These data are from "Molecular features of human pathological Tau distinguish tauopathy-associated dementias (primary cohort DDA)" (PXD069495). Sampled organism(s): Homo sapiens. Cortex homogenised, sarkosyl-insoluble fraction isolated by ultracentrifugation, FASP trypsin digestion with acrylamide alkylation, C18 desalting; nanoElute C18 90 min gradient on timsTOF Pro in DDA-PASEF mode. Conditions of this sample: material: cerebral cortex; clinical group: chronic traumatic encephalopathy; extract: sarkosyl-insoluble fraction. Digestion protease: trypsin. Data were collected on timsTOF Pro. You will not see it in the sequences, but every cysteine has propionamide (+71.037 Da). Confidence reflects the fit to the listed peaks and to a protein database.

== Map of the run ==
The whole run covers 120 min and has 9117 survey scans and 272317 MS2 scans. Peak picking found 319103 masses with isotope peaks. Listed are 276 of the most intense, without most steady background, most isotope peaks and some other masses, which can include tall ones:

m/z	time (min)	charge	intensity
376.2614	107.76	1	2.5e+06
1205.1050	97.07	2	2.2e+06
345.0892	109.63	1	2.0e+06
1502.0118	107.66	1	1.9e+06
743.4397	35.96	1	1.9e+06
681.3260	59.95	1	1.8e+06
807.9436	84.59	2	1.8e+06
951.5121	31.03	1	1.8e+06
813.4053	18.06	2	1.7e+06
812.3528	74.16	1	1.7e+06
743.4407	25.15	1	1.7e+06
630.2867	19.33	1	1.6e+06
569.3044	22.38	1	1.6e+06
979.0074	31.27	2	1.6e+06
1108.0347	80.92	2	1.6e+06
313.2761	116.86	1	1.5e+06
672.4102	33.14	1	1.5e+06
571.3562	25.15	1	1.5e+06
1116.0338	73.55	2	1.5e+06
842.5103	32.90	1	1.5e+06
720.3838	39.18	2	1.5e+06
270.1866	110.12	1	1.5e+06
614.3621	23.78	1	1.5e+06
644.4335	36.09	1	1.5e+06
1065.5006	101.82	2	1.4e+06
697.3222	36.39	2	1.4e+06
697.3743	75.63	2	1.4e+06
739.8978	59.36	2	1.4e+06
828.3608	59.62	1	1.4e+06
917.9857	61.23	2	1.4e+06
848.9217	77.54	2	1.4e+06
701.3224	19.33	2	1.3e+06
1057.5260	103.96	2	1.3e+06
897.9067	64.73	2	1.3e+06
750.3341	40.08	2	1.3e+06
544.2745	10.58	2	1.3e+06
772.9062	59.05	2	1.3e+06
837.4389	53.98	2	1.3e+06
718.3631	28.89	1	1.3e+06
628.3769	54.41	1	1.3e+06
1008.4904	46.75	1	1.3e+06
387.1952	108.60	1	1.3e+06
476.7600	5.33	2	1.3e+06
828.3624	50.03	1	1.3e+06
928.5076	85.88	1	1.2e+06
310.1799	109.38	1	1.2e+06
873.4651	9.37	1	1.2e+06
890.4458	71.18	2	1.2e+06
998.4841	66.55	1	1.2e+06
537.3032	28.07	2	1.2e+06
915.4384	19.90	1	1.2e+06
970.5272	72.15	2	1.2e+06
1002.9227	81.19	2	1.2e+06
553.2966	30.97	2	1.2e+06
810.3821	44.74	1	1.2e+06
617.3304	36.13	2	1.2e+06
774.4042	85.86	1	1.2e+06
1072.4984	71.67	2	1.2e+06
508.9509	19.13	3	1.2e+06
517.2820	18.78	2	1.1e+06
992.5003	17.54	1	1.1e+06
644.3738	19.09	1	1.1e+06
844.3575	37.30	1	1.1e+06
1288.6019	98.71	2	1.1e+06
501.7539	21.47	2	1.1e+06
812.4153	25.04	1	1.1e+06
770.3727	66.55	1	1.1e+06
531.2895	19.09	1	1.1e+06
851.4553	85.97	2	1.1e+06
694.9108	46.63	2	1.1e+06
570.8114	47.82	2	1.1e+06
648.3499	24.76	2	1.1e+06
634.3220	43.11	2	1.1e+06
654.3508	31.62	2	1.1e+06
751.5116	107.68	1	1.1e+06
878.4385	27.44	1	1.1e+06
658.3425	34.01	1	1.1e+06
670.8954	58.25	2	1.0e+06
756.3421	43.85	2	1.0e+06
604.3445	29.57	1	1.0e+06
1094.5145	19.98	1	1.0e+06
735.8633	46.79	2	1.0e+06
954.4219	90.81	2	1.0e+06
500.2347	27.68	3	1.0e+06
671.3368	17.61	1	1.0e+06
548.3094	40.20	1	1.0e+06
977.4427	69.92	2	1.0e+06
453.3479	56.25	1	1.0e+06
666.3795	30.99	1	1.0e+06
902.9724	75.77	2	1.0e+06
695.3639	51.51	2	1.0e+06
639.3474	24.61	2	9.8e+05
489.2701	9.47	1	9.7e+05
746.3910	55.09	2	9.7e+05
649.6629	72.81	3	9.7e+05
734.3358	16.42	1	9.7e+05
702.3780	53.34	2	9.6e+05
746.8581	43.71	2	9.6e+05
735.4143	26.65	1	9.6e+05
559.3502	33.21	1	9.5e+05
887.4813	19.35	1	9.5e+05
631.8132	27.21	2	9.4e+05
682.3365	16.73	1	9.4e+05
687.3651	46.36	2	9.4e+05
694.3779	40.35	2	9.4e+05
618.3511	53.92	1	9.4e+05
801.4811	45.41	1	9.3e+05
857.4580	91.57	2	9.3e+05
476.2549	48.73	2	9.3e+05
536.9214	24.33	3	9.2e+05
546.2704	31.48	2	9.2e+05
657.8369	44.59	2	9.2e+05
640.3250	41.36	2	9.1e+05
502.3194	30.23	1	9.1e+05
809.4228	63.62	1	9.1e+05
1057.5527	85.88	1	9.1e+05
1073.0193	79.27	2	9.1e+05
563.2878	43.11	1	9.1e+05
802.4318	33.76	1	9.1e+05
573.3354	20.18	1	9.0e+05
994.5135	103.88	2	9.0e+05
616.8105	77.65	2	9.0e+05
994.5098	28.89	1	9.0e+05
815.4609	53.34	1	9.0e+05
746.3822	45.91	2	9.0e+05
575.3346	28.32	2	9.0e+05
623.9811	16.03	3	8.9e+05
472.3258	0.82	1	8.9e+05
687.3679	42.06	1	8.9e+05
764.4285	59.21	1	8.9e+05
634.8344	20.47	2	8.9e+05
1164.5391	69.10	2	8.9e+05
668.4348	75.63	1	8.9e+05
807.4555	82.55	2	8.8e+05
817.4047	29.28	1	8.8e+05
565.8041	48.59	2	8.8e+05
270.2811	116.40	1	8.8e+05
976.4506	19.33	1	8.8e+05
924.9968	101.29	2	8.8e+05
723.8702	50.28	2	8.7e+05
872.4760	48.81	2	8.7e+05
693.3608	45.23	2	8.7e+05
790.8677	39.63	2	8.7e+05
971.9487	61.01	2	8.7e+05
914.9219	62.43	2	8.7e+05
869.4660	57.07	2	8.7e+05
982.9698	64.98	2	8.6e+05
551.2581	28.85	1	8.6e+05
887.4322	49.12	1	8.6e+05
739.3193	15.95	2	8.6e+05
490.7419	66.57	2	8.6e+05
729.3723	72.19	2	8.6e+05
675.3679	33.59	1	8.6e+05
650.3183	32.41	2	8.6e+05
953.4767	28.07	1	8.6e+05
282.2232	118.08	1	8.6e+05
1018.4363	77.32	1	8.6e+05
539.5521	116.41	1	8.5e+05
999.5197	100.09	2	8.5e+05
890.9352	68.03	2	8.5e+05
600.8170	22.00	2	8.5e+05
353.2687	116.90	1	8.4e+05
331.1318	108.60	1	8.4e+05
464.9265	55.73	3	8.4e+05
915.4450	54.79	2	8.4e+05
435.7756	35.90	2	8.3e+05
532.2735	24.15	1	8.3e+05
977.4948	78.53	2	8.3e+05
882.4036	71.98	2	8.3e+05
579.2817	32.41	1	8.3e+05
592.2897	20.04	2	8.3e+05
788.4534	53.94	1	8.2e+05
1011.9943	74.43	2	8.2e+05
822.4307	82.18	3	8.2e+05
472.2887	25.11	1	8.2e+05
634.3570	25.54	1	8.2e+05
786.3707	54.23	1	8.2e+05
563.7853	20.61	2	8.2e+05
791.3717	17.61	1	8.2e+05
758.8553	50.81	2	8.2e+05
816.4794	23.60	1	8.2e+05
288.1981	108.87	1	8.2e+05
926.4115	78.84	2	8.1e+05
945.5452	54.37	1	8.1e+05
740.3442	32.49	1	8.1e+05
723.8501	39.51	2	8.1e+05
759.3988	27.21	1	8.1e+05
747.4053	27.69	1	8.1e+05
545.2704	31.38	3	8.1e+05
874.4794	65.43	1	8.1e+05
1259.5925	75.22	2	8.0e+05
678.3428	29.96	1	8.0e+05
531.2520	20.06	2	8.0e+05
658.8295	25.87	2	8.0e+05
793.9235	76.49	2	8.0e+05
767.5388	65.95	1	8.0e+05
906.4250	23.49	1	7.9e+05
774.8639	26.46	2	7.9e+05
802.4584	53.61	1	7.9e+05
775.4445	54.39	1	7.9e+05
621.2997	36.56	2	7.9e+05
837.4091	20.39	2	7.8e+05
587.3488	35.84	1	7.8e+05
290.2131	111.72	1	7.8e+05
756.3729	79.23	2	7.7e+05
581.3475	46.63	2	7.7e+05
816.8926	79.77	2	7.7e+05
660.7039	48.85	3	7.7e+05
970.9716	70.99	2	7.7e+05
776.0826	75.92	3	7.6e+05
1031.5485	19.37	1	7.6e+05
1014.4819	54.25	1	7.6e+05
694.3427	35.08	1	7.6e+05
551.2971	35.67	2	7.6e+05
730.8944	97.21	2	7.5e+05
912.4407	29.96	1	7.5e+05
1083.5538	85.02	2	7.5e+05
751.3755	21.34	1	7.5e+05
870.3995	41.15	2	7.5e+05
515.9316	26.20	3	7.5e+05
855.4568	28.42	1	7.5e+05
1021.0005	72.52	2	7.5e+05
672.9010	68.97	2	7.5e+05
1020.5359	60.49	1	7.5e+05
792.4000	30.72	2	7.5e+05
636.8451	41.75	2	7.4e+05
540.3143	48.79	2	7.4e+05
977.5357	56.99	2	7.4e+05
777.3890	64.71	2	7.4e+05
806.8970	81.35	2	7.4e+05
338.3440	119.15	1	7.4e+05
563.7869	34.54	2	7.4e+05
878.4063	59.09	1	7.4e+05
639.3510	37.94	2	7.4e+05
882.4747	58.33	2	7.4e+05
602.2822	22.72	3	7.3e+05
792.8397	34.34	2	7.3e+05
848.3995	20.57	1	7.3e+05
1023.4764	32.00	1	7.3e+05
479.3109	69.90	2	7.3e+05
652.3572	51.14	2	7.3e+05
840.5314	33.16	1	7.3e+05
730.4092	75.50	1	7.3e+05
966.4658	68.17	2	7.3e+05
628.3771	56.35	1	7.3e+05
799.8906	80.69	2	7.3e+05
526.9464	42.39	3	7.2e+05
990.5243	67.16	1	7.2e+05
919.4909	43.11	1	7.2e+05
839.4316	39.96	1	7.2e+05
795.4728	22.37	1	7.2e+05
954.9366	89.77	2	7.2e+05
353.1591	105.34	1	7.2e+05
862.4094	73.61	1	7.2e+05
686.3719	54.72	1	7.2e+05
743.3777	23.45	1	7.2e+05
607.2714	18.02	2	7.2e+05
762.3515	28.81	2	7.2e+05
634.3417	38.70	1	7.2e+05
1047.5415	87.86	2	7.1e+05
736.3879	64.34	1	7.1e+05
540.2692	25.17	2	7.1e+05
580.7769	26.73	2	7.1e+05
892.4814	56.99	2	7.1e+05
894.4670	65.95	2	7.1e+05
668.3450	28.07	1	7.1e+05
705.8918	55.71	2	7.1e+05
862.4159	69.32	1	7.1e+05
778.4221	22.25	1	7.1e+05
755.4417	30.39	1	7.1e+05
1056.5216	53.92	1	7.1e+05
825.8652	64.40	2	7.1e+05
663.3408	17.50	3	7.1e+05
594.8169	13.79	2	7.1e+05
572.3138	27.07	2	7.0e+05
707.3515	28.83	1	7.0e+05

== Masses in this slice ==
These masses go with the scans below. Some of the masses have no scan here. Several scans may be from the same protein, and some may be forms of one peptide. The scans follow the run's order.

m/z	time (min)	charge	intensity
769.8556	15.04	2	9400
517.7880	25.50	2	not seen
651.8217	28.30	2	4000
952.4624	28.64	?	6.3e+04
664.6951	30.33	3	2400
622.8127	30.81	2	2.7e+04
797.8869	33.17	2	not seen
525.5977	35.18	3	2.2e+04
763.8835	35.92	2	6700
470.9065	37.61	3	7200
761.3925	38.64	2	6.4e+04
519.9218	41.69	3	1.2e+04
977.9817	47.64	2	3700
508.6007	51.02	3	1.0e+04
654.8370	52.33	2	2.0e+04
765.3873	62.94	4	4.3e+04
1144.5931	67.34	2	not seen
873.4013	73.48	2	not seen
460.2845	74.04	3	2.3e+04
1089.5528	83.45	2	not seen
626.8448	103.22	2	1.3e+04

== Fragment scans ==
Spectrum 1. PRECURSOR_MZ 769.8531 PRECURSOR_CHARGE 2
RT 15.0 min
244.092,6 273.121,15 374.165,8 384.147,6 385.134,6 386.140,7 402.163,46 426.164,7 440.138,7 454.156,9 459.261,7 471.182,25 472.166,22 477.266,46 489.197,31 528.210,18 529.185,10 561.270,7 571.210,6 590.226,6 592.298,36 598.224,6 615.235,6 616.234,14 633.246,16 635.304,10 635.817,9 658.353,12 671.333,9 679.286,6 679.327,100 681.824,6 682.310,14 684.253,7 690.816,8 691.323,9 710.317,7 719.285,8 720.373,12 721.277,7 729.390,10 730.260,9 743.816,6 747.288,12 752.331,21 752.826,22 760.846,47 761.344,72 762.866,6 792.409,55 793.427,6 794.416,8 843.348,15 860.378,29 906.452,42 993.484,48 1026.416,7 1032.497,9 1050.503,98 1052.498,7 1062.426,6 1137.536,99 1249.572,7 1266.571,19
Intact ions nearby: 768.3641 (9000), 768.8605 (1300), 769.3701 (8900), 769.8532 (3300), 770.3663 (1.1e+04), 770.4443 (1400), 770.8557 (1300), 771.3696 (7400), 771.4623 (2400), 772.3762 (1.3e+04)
Assignments: y5 at 477.266 | y6 at 592.298 | y7 at 679.327 | y8 at 792.409 | y9 at 906.452 | y10 at 993.484 | y11 at 1050.503 | y12 at 1137.536 | y13 at 1266.571 | y14(2+) at 690.816 | b3 at 273.121 | b4 at 402.163 | b5 at 489.197 | b7 at 633.246 | b8 at 747.288 | b9 at 860.378 | b11 at 1062.426 | y5-H2O at 459.261 | y11-H2O at 1032.497 | y14-NH3(2+) at 682.310 | y15-H2O(2+) at 710.317 | b4-H2O at 384.147 | b4-NH3 at 385.134 | b5-H2O at 471.182 | b5-NH3 at 472.166 | b6-H2O at 528.210 | b6-NH3 at 529.185 | b7-H2O at 615.235 | b8-NH3 at 730.260 | b9-NH3 at 843.348 | a4 at 374.165 | precursor-H2O(2+) at 760.846 | precursor-NH3(2+) at 761.344 | int. NE at 244.092 | y14(2+)+i at 691.323
Candidate peptides:
- TGNESGSNLSDSGSVK (confident, 99%)
Protein: CAP-Gly domain-containing linker protein 2 (CLIP2, Q9UDT6)

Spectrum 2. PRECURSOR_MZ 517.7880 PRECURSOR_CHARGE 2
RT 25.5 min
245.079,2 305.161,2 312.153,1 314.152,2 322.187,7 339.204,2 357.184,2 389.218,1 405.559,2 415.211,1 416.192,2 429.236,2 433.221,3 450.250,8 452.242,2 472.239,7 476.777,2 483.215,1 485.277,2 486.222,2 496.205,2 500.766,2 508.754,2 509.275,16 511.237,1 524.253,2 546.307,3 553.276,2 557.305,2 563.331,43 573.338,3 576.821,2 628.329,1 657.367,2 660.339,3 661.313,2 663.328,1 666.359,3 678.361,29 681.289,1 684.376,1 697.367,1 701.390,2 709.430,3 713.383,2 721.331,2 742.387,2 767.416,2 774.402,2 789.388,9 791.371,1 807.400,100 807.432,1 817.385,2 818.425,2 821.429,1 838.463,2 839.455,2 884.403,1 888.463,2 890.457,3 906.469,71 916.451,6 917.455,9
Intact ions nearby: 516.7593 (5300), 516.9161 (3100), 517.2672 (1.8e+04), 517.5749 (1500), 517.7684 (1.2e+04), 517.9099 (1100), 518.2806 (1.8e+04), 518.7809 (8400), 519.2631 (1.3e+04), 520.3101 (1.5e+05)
Assignments: y2 at 322.187 | y3 at 450.250 | y4 at 563.331 | y5 at 678.361 | y6 at 807.400 | y7 at 906.469 | b4 at 472.239 | b6 at 713.383 | y2-NH3 at 305.161 | y3-NH3 at 433.221 | y4-NH3 at 546.307 | y6-H2O at 789.388 | y7-H2O at 888.463 | b3-H2O at 339.204 | precursor-NH3(2+) at 509.275 | int. ED at 245.079 | int. LQF at 389.218 | int. EDLQ at 486.222
Candidate peptides:
- KVEDLQFR (confident, 99%)
Protein: CAP-Gly domain-containing linker protein 2 (CLIP2, Q9UDT6) (or a close relative)

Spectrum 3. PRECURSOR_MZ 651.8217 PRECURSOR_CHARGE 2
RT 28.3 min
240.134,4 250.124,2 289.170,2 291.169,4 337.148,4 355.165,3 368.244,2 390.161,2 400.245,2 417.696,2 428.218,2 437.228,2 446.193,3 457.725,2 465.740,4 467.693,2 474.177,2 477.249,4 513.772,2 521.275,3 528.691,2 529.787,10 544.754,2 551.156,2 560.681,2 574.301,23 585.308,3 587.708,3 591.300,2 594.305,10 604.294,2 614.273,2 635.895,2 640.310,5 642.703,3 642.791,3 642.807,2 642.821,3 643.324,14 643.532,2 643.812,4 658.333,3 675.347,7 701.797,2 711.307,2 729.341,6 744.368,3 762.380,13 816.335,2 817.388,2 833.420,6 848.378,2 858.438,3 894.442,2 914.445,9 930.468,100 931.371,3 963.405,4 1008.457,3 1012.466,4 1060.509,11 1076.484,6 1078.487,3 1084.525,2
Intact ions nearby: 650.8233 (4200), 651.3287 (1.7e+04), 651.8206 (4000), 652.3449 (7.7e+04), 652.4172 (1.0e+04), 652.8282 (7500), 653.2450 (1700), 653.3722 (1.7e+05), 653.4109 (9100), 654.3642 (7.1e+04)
Assignments: y3 at 291.169 | y4 at 477.249 | y5 at 574.301 | y6 at 675.347 | y7 at 762.380 | y8 at 833.420 | y9 at 930.468 | y9(2+) at 465.740 | y10(2+) at 529.787 | y11(2+) at 594.305 | b7 at 729.341 | b9 at 1012.466 | y7-H2O at 744.368 | y10-NH3(2+) at 521.275 | y11-H2O(2+) at 585.308 | b3-H2O at 355.165 | precursor-H2O(2+) at 642.821 | int. PASTPW at 640.310
Candidate peptides:
- DEKPASTPWGSK (confident, 99%)
Protein: Actin-related protein 2/3 complex subunit 1A (ARPC1A, Q92747)

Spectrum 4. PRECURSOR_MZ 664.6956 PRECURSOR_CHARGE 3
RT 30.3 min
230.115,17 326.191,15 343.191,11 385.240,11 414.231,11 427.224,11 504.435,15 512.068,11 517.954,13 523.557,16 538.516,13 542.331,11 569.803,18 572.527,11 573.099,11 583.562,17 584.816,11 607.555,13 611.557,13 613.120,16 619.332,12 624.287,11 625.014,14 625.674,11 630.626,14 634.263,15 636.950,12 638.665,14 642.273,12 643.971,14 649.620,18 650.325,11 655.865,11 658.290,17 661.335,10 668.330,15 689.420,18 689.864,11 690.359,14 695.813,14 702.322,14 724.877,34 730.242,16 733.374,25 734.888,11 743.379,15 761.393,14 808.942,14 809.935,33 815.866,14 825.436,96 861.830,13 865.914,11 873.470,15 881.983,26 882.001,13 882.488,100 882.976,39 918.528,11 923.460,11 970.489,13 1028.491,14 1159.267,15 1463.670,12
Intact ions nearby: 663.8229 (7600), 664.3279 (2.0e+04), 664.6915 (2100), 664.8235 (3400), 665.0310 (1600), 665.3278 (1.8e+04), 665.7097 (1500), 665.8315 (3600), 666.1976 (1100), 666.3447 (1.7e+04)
Assignments: y11(2+) at 689.864 | y12(2+) at 733.374 | y15(2+) at 881.983 | b2 at 230.115 | b3 at 343.191 | b4 at 414.231 | b8 at 825.436 | y12-NH3(2+) at 724.877 | y15-NH3(2+) at 873.470 | int. IALS at 385.240 | y11(2+)+i at 690.359
Candidate peptides:
- TQIALSPNNHEVHIYKK (fairly confident, 90%)
Protein: Actin-related protein 2/3 complex subunit 1A (ARPC1A, Q92747)

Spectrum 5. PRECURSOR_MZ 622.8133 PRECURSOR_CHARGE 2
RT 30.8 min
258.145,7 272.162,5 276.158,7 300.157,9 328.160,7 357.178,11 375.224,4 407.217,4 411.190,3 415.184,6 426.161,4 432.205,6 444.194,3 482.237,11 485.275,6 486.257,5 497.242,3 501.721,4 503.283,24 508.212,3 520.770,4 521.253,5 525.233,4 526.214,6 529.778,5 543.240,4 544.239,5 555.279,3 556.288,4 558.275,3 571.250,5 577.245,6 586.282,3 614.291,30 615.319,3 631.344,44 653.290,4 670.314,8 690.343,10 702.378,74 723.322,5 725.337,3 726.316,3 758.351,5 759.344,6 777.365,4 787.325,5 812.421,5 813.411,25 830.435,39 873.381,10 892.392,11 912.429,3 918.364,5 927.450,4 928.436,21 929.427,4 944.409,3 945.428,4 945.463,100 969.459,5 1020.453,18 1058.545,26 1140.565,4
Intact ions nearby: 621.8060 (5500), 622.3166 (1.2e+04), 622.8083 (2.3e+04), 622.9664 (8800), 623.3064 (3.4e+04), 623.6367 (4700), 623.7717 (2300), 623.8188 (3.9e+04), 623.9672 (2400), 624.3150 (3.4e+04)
Assignments: y2 at 276.158 | y3 at 375.224 | y4 at 503.283 | y5 at 631.344 | y6 at 702.378 | y7 at 830.435 | y8 at 945.463 | y9 at 1058.545 | y9(2+) at 529.778 | b3 at 300.157 | b4 at 415.184 | b5 at 543.240 | b9 at 969.459 | y2-H2O at 258.145 | y4-H2O at 485.275 | y4-NH3 at 486.257 | y7-H2O at 812.421 | y7-NH3 at 813.411 | y8-H2O at 927.450 | y8-NH3 at 928.436 | y9-H2O(2+) at 520.770 | y10-H2O(2+) at 556.288 | b5-H2O at 525.233 | b5-NH3 at 526.214 | a3 at 272.162 | precursor-NH3(2+) at 614.291 | int. QAQ at 328.160 | int. LDQ at 357.178
Candidate peptides:
- DALDQAQQVEK (confident, 99%)
Protein: CAP-Gly domain-containing linker protein 2 (CLIP2, Q9UDT6)

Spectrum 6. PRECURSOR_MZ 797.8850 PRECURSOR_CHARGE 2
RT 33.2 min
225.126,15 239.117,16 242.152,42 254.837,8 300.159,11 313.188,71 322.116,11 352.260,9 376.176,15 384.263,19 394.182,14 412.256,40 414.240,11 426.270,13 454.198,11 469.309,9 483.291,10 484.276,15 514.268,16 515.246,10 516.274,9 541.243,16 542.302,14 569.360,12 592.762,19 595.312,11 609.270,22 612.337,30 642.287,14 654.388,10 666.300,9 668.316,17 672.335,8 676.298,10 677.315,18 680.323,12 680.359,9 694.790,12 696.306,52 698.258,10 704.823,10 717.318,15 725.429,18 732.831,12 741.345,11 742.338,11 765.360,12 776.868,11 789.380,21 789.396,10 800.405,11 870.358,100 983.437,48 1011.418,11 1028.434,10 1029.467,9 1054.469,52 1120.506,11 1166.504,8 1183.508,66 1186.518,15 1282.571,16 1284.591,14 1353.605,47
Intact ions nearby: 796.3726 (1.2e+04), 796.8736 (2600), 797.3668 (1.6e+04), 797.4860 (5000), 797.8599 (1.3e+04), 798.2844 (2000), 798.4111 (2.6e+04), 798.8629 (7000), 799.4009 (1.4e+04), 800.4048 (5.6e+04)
Assignments: y3 at 394.182 | y5 at 609.270 | y6 at 696.306 | y7 at 870.358 | y8 at 983.437 | y9 at 1054.469 | y10 at 1183.508 | y11 at 1282.571 | y12 at 1353.605 | y12(2+) at 677.315 | y13(2+) at 741.345 | b2 at 242.152 | b3 at 313.188 | b4 at 412.256 | b6 at 612.337 | b7 at 725.429 | y2-H2O at 239.117 | y3-H2O at 376.176 | y10-NH3 at 1166.504 | y12-H2O(2+) at 668.316 | y13-NH3(2+) at 732.831 | b2-NH3 at 225.126 | b6-NH3 at 595.312 | a4 at 384.263 | precursor-NH3(2+) at 789.380
Candidate peptides:
- LQAVEALCSSQHTH (confident, 99%)
Protein: CAP-Gly domain-containing linker protein 2 (CLIP2, Q9UDT6)

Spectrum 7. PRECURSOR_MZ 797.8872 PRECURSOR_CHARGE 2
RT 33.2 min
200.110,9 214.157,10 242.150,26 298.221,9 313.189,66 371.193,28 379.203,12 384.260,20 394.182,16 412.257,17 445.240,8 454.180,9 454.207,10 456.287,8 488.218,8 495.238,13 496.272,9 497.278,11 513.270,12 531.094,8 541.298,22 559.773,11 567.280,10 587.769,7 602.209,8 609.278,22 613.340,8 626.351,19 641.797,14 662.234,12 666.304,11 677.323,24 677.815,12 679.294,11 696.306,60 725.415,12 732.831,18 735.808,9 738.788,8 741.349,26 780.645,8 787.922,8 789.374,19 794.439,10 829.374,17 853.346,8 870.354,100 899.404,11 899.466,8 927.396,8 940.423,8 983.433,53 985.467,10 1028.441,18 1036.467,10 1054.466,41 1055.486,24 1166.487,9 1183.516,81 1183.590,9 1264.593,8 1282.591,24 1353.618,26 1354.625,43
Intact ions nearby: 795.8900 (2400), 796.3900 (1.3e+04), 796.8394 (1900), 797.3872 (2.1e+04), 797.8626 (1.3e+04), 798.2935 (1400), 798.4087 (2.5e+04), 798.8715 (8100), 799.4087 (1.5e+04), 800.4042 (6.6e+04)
The same precursor as scan 6 and at about the same time. Shared peaks include that scan's y7, y8, y9, y10, y11, y12, y12(2+) and y13(2+).
Assignments: y3 at 394.182 | y5 at 609.278 | y6 at 696.306 | y7 at 870.354 | y8 at 983.433 | y9 at 1054.466 | y10 at 1183.516 | y11 at 1282.591 | y11(2+) at 641.797 | y12 at 1353.618 | y12(2+) at 677.323 | y13(2+) at 741.349 | b2 at 242.150 | b3 at 313.189 | b4 at 412.257 | b5 at 541.298 | b7 at 725.415 | b8 at 899.466 | y9-H2O at 1036.467 | y10-NH3 at 1166.487 | y11-H2O at 1264.593 | y13-NH3(2+) at 732.831 | b11-H2O at 1183.590 | a2 at 214.157 | a4 at 384.260 | precursor-NH3(2+) at 789.374 | int. AVEA at 371.193 | int. SQHT at 454.207 | int. EALC at 488.218 | y12+i at 1354.625
Candidate peptides:
- LQAVEALCSSQHTH (confident, 99%)
Protein: CAP-Gly domain-containing linker protein 2 (CLIP2, Q9UDT6)

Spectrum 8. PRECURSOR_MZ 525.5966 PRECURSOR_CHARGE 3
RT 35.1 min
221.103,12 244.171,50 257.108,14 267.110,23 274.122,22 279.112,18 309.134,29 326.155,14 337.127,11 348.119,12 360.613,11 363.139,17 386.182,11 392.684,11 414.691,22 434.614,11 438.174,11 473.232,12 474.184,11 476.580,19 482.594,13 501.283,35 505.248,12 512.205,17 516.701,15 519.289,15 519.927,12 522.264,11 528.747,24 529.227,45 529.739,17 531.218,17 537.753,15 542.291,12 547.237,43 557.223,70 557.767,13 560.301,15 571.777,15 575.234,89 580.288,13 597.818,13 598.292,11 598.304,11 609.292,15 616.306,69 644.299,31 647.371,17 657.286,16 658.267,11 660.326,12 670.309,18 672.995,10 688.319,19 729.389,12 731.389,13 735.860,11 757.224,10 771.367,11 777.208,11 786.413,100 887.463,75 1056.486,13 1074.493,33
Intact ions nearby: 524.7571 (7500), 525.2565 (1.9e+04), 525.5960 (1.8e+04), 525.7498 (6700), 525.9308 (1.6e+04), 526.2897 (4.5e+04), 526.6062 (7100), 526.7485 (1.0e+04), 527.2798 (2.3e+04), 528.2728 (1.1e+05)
Assignments: y4 at 501.283 | y5 at 616.306 | y6 at 729.389 | y7 at 786.413 | y8 at 887.463 | y11(2+) at 597.818 | b2 at 267.110 | b4 at 438.174 | b5 at 575.234 | b6 at 688.319 | b10 at 1074.493 | b10(2+) at 537.753 | y5-H2O at 598.304 | y10-H2O(2+) at 560.301 | b3-H2O at 363.139 | b5-H2O at 557.223 | b5-H2O(2+) at 279.112 | b6-H2O at 670.309 | b7-H2O(2+) at 386.182 | b8-H2O(2+) at 414.691 | b10-H2O at 1056.486 | b10-H2O(2+) at 528.747 | a5 at 547.237 | a6 at 660.326 | precursor-NH3(3+) at 519.927
Candidate peptides:
- EHNGHITGIDWAPK (confident, 99%)
Protein: Actin-related protein 2/3 complex subunit 1A (ARPC1A, Q92747)

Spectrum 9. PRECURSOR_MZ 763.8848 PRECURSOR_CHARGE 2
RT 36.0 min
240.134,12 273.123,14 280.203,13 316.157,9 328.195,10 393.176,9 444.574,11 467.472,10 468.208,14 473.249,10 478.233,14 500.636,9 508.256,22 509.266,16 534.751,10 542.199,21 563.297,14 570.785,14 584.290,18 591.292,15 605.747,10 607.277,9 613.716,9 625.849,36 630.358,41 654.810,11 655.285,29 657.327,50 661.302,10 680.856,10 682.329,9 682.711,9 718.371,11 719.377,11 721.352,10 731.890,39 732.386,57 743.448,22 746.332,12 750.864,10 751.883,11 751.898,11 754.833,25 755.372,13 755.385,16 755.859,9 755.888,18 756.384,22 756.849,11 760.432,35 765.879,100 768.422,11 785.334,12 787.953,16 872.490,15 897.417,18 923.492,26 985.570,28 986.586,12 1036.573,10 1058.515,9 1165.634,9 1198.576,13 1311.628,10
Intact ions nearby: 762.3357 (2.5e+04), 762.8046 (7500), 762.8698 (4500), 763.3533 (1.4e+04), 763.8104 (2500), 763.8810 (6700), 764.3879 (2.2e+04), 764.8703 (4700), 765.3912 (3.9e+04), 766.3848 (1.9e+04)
Assignments: y6 at 630.358 | y7 at 743.448 | y8 at 872.490 | y9 at 985.570 | y11(2+) at 625.849 | b4 at 542.199 | b5 at 655.285 | b7 at 897.417 | b9(2+) at 534.751 | b10(2+) at 591.292 | b12-NH3(2+) at 682.329 | precursor-CH4SO(2+) at 731.890 | precursor-NH3(2+) at 755.372 | int. EHQL at 508.256 | precursor-CH4SO(2+)+i at 732.386
Candidate peptides:
- M[Oxidation]EHQLELGNLQAK (confident, 99%)
Protein: CAP-Gly domain-containing linker protein 2 (CLIP2, Q9UDT6)

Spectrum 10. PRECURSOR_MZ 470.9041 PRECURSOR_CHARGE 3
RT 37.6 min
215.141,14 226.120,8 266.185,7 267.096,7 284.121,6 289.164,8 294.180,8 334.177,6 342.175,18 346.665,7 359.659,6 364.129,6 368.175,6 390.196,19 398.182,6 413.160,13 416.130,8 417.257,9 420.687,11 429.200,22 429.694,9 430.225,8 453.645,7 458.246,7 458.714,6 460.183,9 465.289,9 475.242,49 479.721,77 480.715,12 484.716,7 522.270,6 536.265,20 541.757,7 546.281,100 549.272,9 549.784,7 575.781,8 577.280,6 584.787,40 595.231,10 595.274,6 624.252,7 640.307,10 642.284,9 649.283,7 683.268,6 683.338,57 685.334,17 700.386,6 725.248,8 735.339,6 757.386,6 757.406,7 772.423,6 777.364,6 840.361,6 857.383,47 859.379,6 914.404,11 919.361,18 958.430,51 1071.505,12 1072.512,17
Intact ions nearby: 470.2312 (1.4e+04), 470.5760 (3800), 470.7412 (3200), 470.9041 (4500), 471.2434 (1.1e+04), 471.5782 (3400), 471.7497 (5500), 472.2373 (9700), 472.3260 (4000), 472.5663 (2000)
Assignments: y2 at 289.164 | y3 at 475.242 | y4 at 546.281 | y5 at 683.338 | y5(2+) at 342.175 | y6 at 857.383 | y6(2+) at 429.200 | y7 at 958.430 | y7(2+) at 479.721 | y8 at 1071.505 | y8(2+) at 536.265 | y9(2+) at 584.787 | y9(3+) at 390.196 | y6-NH3 at 840.361 | y6-NH3(2+) at 420.687 | y9-H2O(2+) at 575.781 | y10-H2O(2+) at 640.307 | a2 at 215.141 | int. TCH at 413.160
Candidate peptides:
- LEPITCHAWNR (confident, 99%)
Protein: Actin-related protein 2/3 complex subunit 1A (ARPC1A, Q92747)

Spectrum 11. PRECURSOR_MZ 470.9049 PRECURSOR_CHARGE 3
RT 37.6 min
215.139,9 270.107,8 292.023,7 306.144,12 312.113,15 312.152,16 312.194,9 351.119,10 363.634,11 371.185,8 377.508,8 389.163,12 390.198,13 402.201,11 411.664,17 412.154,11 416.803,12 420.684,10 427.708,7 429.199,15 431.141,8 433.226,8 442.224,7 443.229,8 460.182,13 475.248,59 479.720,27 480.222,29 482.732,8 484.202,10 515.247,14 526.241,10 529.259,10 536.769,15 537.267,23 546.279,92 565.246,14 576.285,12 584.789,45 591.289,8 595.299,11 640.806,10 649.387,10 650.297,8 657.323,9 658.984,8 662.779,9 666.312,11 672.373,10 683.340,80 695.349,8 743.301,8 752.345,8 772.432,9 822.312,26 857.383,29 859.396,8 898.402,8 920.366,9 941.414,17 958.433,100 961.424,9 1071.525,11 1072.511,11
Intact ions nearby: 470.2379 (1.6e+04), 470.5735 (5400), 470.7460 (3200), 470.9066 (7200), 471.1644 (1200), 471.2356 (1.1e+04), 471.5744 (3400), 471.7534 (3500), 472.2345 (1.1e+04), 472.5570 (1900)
The same precursor as scan 10 and at about the same time. The peaks in common include scan 10's y5, y6, y6(2+), y7, y7(2+), y8, y9(2+) and y9(3+).
Assignments: y3 at 475.248 | y4 at 546.279 | y5 at 683.340 | y6 at 857.383 | y6(2+) at 429.199 | y7 at 958.433 | y7(2+) at 479.720 | y8 at 1071.525 | y9(2+) at 584.789 | y9(3+) at 390.198 | y4-NH3 at 529.259 | y5-NH3 at 666.312 | y6-NH3(2+) at 420.684 | y7-NH3 at 941.414 | y10-NH3(2+) at 640.806 | a2 at 215.139 | a3 at 312.194 | int. CH at 312.113 | int. TCHA at 484.202 | y7(2+)+i at 480.222
Candidate peptides:
- LEPITCHAWNR (confident, 99%)
Protein: Actin-related protein 2/3 complex subunit 1A (ARPC1A, Q92747)

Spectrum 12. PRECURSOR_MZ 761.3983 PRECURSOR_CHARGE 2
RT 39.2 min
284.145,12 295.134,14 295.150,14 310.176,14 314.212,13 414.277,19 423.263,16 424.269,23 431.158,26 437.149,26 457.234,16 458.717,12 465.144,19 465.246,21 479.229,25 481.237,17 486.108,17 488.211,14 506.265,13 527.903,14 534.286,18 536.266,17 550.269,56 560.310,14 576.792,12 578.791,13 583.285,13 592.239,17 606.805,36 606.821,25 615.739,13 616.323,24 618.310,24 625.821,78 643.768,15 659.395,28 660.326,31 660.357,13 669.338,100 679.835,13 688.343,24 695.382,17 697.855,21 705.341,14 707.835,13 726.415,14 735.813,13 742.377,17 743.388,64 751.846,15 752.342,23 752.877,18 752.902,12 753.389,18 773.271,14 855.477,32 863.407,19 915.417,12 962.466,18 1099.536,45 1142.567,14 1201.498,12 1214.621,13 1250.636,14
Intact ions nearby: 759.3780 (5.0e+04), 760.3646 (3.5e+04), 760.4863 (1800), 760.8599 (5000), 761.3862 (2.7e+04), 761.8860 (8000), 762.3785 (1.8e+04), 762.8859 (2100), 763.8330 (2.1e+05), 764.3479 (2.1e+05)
Assignments: y2 at 310.176 | y3 at 423.263 | y4 at 560.310 | y5 at 659.395 | y10 at 1250.636 | y10(2+) at 625.821 | y11(2+) at 669.338 | b8 at 863.407 | b9 at 962.466 | b10 at 1099.536 | b10(2+) at 550.269 | b11(2+) at 606.805 | b12(2+) at 688.343 | y11-H2O(2+) at 660.326 | b5-H2O at 465.246 | b12-NH3(2+) at 679.835 | precursor-NH3(2+) at 752.877
Candidate peptides:
- ALSPNNHEVHIYK (confident, 99%)
Protein: Actin-related protein 2/3 complex subunit 1A (ARPC1A, Q92747)

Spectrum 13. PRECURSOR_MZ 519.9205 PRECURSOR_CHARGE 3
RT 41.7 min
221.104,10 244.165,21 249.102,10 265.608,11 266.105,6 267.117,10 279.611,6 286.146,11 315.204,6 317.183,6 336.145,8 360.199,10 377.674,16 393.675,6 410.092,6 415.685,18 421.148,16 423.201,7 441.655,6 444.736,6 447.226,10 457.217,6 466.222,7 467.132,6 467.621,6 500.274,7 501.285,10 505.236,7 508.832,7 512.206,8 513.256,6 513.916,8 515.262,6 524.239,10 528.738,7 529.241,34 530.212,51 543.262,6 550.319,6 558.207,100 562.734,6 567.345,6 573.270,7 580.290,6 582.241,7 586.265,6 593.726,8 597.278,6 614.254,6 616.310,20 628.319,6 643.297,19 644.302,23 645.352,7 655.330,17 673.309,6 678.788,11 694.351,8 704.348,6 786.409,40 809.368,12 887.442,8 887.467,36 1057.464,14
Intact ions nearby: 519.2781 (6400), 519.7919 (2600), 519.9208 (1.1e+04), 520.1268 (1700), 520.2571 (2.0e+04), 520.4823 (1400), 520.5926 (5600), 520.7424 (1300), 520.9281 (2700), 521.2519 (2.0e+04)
Against scan 8, this peptide measures about 17.03 Da lighter. Recurring here: scan 8's y4, y5, y7 and y8. Moved by the same mass, divided by the ion's charge: that scan's b4 to 421.148, b5 to 558.207, b10 to 1057.464, b10(2+) to 529.241.
Assignments: y2 at 244.165 | y3 at 315.204 | y4 at 501.285 | y5 at 616.310 | y7 at 786.409 | y8 at 887.467 | b4 at 421.148 | b5 at 558.207 | b5(2+) at 279.611 | b6(2+) at 336.145 | b10 at 1057.464 | b10(2+) at 529.241 | b2-H2O at 249.102 | b7-H2O(2+) at 377.674 | a5 at 530.212 | precursor-H2O(3+) at 513.916
Candidate peptides:
- EHN[Ammonia-loss]GHITGIDWAPK (leaning, 70%)
Protein: Actin-related protein 2/3 complex subunit 1A (ARPC1A, Q92747), if the peptide is right

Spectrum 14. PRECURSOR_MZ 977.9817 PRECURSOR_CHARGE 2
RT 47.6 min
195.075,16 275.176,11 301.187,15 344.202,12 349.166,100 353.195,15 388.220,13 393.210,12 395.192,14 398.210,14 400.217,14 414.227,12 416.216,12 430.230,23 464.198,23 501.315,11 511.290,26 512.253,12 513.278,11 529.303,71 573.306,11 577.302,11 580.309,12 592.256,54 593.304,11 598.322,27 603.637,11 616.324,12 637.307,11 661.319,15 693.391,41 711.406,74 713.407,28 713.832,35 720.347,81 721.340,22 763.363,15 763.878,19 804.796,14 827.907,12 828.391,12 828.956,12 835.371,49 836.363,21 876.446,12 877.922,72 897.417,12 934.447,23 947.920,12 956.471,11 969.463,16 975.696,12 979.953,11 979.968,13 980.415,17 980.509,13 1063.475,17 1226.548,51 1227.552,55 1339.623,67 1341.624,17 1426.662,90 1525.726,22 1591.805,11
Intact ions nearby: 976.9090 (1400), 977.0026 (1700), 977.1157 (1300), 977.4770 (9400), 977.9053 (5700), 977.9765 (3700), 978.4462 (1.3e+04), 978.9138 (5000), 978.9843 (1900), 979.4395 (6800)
Assignments: y2 at 349.166 | y3 at 464.198 | y4 at 592.256 | y5 at 720.347 | y6 at 835.371 | y7 at 934.447 | y8 at 1063.475 | y9 at 1226.548 | y10 at 1339.623 | y11 at 1426.662 | y11(2+) at 713.832 | y12 at 1525.726 | y12(2+) at 763.363 | y14(2+) at 877.922 | b4 at 430.230 | b5 at 529.303 | b6 at 616.324 | y10-H2O(2+) at 661.319 | b5-H2O at 511.290 | b6-H2O at 598.322 | b7-H2O at 711.406 | precursor-NH3(2+) at 969.463 | int. TQVS at 416.216 | y9+i at 1227.552
Candidate peptides:
- SITQVSIYEVDKQDCR (confident, 99%)
Protein: Actin-related protein 2/3 complex subunit 1A (ARPC1A, Q92747)

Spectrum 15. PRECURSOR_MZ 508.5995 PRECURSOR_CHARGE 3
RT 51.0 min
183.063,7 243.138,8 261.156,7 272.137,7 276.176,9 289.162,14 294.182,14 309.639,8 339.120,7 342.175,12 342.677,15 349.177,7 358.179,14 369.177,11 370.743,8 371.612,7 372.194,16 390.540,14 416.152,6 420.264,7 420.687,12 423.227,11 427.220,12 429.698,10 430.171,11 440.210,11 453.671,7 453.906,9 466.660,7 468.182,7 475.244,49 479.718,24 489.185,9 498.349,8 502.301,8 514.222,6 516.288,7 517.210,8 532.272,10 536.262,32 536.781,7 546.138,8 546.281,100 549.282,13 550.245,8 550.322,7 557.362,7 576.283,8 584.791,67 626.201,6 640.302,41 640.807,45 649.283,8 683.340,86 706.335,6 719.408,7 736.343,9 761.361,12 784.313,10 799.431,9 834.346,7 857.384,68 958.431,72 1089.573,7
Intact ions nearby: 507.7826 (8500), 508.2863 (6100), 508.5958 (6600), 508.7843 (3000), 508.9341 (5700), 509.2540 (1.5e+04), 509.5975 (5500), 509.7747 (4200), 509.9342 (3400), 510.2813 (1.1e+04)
Compared with scan 11, this peptide measures about 113.08 Da heavier. Shared peaks include scan 11's y3, y4, y5, y6, y7, y7(2+) and y9(2+).
Assignments: y2 at 289.162 | y3 at 475.244 | y4 at 546.281 | y5 at 683.340 | y5(2+) at 342.175 | y6 at 857.384 | y7 at 958.431 | y7(2+) at 479.718 | y8(2+) at 536.262 | y9(2+) at 584.791 | y2-NH3 at 272.137 | y6-NH3(2+) at 420.687 | y9-NH3(2+) at 576.283 | y10-H2O(2+) at 640.302 | y10-NH3(2+) at 640.807
Candidate peptides:
- LLEPITCHAWNR (confident, 99%)
Protein: Actin-related protein 2/3 complex subunit 1A (ARPC1A, Q92747)

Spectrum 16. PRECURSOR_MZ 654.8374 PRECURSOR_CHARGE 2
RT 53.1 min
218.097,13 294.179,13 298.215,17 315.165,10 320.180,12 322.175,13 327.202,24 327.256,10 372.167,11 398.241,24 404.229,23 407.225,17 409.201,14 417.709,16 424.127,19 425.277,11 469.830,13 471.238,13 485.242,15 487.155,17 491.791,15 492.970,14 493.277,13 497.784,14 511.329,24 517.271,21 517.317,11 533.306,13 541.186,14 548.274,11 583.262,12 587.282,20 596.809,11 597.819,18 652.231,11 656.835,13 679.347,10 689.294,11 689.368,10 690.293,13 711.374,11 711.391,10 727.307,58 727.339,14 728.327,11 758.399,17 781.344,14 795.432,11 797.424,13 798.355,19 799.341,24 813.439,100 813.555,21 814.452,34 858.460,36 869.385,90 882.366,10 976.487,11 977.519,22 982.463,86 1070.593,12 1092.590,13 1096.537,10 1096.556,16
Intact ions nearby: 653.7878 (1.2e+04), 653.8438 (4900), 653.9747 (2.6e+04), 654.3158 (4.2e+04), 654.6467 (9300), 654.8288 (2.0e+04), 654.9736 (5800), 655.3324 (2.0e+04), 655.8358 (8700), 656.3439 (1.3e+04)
Assignments: y2 at 294.179 | y3 at 409.201 | y4 at 583.262 | y6 at 727.307 | y7 at 798.355 | y8 at 869.385 | y9 at 982.463 | y10(2+) at 548.274 | y11(2+) at 597.819 | b3 at 327.202 | b5 at 511.329
Candidate peptides:
- NVLLAAGSCDFK (confident, 99%)
Protein: Actin-related protein 2/3 complex subunit 1A (ARPC1A, Q92747) (or a close relative)

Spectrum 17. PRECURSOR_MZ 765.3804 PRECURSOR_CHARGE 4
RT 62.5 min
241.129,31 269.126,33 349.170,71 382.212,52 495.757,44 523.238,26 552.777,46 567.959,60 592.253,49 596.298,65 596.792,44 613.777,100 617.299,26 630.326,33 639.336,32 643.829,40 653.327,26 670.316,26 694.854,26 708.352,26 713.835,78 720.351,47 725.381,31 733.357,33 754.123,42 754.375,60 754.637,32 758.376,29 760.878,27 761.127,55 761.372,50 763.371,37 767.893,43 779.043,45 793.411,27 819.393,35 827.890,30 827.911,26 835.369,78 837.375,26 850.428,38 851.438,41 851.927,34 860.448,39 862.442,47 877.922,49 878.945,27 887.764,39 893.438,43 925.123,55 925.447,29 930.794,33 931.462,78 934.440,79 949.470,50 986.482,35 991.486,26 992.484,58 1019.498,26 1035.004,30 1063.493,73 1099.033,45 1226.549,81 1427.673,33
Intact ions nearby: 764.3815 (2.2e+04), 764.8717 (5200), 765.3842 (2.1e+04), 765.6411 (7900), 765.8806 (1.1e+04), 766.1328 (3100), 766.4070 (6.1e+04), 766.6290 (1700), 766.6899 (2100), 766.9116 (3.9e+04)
Compared with scan 14, this peptide measures about 1103.54 Da heavier. Shared peaks include that scan's y5, y6, y7, y8, y9, y11(2+), y12(2+) and y14(2+).
Assignments: y2 at 349.170 | y4 at 592.253 | y5 at 720.351 | y6 at 835.369 | y7 at 934.440 | y8 at 1063.493 | y9 at 1226.549 | y9(2+) at 613.777 | y10(2+) at 670.316 | y11(2+) at 713.835 | y12(2+) at 763.371 | y14(2+) at 877.922 | y17(2+) at 1035.004 | y18(2+) at 1099.033 | y23(3+) at 930.794 | b3 at 269.126 | b4 at 382.212 | b7 at 725.381 | b8 at 862.442 | b9(2+) at 495.757 | b10(2+) at 552.777 | b11(2+) at 596.298 | b16(2+) at 860.448 | y8-H2O(2+) at 523.238 | y12-H2O(2+) at 754.375 | y15-H2O(2+) at 925.447 | b7-NH3 at 708.352 | b12-H2O(2+) at 643.829 | b13-NH3(2+) at 694.854 | b14-H2O(2+) at 758.376 | b16-H2O(2+) at 851.438 | b16-NH3(2+) at 851.927 | a3 at 241.129 | precursor-H2O(4+) at 760.878 | precursor-NH3(4+) at 761.127 | precursor-NH3(4+)+i at 761.372
Candidate peptides:
- NT[Dehydrated]ALETLHQNSITQVSIYEVDKQDCR (tentative, 55%)
- NTALET[Dehydrated]LHQNSITQVSIYEVDKQDCR (doubtful, 20%)
- NTALE[Dehydrated]TLHQNSITQVSIYEVDKQDCR (doubtful, 10%)
Localization is not certain.
Protein: Actin-related protein 2/3 complex subunit 1A (ARPC1A, Q92747)

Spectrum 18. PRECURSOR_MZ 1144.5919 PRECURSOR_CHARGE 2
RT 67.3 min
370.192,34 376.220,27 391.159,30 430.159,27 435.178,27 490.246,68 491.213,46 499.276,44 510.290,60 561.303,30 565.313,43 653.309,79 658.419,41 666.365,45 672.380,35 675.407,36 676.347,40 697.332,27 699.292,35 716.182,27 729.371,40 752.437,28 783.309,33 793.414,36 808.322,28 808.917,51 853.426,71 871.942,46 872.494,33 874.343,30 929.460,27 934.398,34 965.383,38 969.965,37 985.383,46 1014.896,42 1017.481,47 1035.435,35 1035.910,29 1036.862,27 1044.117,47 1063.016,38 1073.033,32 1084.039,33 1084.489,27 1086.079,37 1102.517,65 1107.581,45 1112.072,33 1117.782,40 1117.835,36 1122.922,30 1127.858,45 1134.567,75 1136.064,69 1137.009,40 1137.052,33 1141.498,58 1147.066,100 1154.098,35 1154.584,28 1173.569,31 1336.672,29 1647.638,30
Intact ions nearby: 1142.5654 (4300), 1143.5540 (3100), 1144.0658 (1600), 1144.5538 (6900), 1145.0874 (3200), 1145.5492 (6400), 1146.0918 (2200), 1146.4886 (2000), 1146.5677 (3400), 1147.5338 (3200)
Assignments: y4 at 490.246 | y5 at 653.309 | y7 at 853.426 | b7 at 793.414 | b10 at 1107.581 | b12 at 1336.672 | b5-H2O at 510.290 | b19-NH3(2+) at 1063.016 | precursor-NH3(2+) at 1136.064
Candidate peptides:
- ALETLHQNSITQVSIYEVDK (leaning, 65%)
Protein: Actin-related protein 2/3 complex subunit 1A (ARPC1A, Q92747), if the peptide is right

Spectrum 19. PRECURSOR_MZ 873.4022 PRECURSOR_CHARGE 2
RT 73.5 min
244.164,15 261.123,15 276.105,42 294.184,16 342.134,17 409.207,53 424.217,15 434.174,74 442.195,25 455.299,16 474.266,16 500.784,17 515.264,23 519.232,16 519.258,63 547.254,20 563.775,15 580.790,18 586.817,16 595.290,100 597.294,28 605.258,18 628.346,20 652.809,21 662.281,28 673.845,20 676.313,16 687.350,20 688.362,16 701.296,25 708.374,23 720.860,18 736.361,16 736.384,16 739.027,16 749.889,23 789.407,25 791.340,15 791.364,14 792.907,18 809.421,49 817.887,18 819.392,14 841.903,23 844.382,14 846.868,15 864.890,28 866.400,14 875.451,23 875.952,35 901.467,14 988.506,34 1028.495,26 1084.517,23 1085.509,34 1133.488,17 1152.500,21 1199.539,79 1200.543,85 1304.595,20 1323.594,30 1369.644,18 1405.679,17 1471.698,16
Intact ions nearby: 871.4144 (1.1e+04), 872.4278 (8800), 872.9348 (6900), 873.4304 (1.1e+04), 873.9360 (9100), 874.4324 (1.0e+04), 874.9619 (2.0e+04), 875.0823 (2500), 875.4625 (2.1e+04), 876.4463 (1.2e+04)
Assignments: y2 at 294.184 | y3 at 409.207 | y4 at 595.290 | y5 at 708.374 | y6 at 809.421 | y9 at 1084.517 | y10 at 1199.539 | y12 at 1369.644 | b2 at 276.105 | b4 at 434.174 | b5 at 547.254 | b6 at 662.281 | y12-H2O(2+) at 676.313 | b7-H2O at 701.296 | b11-H2O at 1133.488 | a5 at 519.258 | precursor-NH3(2+) at 864.890 | y10+i at 1200.543
Candidate peptides:
- CTTGIDGAM[Oxidation]TIWDFK (confident, 99%)
Protein: Actin-related protein 2/3 complex subunit 1A (ARPC1A, Q92747)

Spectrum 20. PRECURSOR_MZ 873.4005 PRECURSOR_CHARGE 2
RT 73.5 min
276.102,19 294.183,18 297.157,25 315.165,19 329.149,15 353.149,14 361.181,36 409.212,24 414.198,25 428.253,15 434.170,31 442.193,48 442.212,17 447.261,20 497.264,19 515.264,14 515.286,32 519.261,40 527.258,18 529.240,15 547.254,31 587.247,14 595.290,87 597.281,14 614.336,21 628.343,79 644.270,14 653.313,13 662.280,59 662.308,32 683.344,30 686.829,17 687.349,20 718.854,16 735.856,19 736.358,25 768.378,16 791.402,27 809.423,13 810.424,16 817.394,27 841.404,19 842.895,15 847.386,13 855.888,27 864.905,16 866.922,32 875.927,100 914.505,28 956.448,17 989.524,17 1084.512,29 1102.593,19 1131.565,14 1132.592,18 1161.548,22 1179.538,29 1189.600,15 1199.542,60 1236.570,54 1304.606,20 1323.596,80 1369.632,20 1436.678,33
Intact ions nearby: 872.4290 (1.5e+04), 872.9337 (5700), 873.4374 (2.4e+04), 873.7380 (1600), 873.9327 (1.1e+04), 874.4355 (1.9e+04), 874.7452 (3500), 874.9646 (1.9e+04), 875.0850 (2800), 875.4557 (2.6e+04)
The same precursor as scan 19 and at about the same time. Shared peaks include scan 19's b6, y2, y3, y4, y6, y9, y10 and y12.
Assignments: y2 at 294.183 | y3 at 409.212 | y4 at 595.290 | y6 at 809.423 | y7 at 956.448 | y9 at 1084.512 | y10 at 1199.542 | y12 at 1369.632 | y13(2+) at 735.856 | b2 at 276.102 | b4 at 434.170 | b5 at 547.254 | b6 at 662.280 | y6-H2O at 791.402 | b5-H2O at 529.240 | b6-H2O at 644.270 | a5 at 519.261 | precursor-CH4SO(2+) at 841.404 | y13(2+)+i at 736.358
Candidate peptides:
- CTTGIDGAM[Oxidation]TIWDFK (confident, 99%)
Protein: Actin-related protein 2/3 complex subunit 1A (ARPC1A, Q92747)

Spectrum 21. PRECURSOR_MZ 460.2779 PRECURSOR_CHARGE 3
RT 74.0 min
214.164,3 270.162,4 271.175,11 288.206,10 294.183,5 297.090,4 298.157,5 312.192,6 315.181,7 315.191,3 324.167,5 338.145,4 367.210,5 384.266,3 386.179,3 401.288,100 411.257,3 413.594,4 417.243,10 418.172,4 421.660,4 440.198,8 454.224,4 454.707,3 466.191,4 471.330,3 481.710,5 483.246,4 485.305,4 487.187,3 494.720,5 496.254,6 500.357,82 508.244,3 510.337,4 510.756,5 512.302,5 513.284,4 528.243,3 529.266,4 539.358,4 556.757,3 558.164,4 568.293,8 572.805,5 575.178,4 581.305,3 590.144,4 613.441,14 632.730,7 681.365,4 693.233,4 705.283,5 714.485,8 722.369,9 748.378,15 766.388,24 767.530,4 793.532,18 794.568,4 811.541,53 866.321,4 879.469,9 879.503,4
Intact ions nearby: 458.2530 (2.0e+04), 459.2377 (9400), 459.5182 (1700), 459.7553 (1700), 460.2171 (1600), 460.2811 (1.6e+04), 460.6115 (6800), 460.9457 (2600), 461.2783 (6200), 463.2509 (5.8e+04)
Assignments: y2 at 288.206 | y3 at 401.288 | y4 at 500.357 | y5 at 613.441 | y6 at 714.485 | y7 at 811.541 | b4 at 440.198 | b5 at 568.293 | b7 at 766.388 | b8 at 879.469 | y2-NH3 at 271.175 | y3-NH3 at 384.266 | y7-H2O at 793.532 | b6-H2O(2+) at 324.167 | b7-H2O at 748.378 | int. PTL-H2O at 294.183 | int. PTL at 312.192 | int. WK at 315.181 | int. WKPT at 513.284
Candidate peptides:
- D[Dehydrated]GVWKPTLVILR (fairly confident, 85%)
Protein: Actin-related protein 2/3 complex subunit 1A (ARPC1A, Q92747)

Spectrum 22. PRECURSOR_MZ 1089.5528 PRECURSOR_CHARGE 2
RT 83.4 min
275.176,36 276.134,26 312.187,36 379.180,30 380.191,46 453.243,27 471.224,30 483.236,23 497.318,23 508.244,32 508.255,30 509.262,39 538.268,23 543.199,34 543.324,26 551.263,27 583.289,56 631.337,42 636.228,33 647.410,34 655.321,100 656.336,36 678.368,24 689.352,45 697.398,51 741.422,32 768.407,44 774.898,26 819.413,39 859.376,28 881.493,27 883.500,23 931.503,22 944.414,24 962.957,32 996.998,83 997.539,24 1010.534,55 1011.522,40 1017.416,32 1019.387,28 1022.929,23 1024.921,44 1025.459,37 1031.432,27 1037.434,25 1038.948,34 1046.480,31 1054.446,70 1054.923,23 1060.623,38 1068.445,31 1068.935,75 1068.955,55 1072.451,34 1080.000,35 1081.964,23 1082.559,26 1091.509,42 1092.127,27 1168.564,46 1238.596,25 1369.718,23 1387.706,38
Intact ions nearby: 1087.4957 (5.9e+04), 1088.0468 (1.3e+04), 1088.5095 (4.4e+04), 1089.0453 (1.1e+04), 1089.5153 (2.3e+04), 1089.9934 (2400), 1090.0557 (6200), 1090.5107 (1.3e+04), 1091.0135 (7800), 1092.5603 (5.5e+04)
Assignments: y9 at 1168.564 | b3 at 380.191 | b4 at 508.255 | b5 at 655.321 | b6 at 768.407 | b7 at 881.493 | b8 at 1010.534
Candidate peptides:
- [Acetyl]-SLHQFLLEPITCHAWNR (fairly confident, 90%)
Protein: Actin-related protein 2/3 complex subunit 1A (ARPC1A, Q92747)

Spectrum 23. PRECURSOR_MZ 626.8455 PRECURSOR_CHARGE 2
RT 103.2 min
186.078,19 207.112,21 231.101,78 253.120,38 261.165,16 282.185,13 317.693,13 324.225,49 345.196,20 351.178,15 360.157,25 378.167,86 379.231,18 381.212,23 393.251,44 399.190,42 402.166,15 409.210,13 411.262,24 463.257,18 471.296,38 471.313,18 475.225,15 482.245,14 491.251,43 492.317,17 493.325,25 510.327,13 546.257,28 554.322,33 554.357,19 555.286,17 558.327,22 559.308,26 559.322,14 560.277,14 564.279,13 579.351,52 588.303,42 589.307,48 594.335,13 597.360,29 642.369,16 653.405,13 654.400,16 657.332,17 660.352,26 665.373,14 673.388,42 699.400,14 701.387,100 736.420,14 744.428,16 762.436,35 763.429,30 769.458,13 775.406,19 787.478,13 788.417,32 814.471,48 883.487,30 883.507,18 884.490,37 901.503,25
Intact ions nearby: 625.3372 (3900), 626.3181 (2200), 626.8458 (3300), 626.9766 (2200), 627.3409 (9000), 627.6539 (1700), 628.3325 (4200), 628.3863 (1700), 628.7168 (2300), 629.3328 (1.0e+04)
Assignments: y2 at 253.120 | y7 at 762.436 | b2 at 231.101 | b3 at 378.167 | b4 at 491.251 | b5 at 588.303 | b6 at 701.387 | b7 at 814.471 | b8 at 901.503 | y7-H2O at 744.428 | b3-H2O at 360.157 | b8-H2O at 883.487 | a4 at 463.257 | a6 at 673.388 | int. PLLS at 411.262 | int. FLPL at 471.296 | int. PLLSV at 510.327 | int. PLLSVS at 597.360
Candidate peptides:
- TEFLPLLSVSF (confident, 99%)
Protein: Actin-related protein 2/3 complex subunit 1A (ARPC1A, Q92747)

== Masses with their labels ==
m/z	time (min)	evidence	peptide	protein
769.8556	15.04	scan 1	TGNESGSNLSDSGSVK	CLIP2
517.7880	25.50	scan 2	KVEDLQFR	CLIP2 (or a close relative)
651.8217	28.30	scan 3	DEKPASTPWGSK	ARPC1A
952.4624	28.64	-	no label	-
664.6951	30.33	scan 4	TQIALSPNNHEVHIYKK	ARPC1A
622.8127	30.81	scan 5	DALDQAQQVEK	CLIP2
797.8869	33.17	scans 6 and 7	LQAVEALCSSQHTH	CLIP2
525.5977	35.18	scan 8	EHNGHITGIDWAPK	ARPC1A
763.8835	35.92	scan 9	M[Oxidation]EHQLELGNLQAK	CLIP2
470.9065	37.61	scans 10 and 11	LEPITCHAWNR	ARPC1A
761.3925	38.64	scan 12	ALSPNNHEVHIYK	ARPC1A
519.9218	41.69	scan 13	EHN[Ammonia-loss]GHITGIDWAPK (uncertain)	ARPC1A, if the peptide is right
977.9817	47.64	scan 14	SITQVSIYEVDKQDCR	ARPC1A
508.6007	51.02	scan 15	LLEPITCHAWNR	ARPC1A
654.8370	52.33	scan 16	NVLLAAGSCDFK	ARPC1A (or a close relative)
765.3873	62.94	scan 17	NT[Dehydrated]ALETLHQNSITQVSIYEVDKQDCR (site uncertain)	ARPC1A
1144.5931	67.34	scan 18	ALETLHQNSITQVSIYEVDK (uncertain)	ARPC1A, if the peptide is right
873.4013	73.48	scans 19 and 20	CTTGIDGAM[Oxidation]TIWDFK	ARPC1A
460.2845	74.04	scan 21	D[Dehydrated]GVWKPTLVILR	ARPC1A
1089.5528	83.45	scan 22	[Acetyl]-SLHQFLLEPITCHAWNR	ARPC1A
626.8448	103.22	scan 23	TEFLPLLSVSF	ARPC1A

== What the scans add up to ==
- Scans 1, 2, 5, 6, 7 and 9: 5 peptides of CAP-Gly domain-containing linker protein 2 (CLIP2, Q9UDT6). These scans cover residues 198-213, 441-448, 658-670, 794-807 and 999-1009 of its 1046 residues. 1 of the peptides could also come from a close relative.
- Scans 3, 4, 8, 10, 11, 12, 14, 15, 16, 17, 19, 20, 21, 22 and 23: 13 peptides of Actin-related protein 2/3 complex subunit 1A (ARPC1A, Q92747). These scans cover residues 2-18, 21-37, 50-63, 83-94, 154-165, 177-188, 244-254, 316-341 and 344-358 of its 370 residues. 1 of the peptides could also come from a close relative. Scans 13 and 18 may belong here too.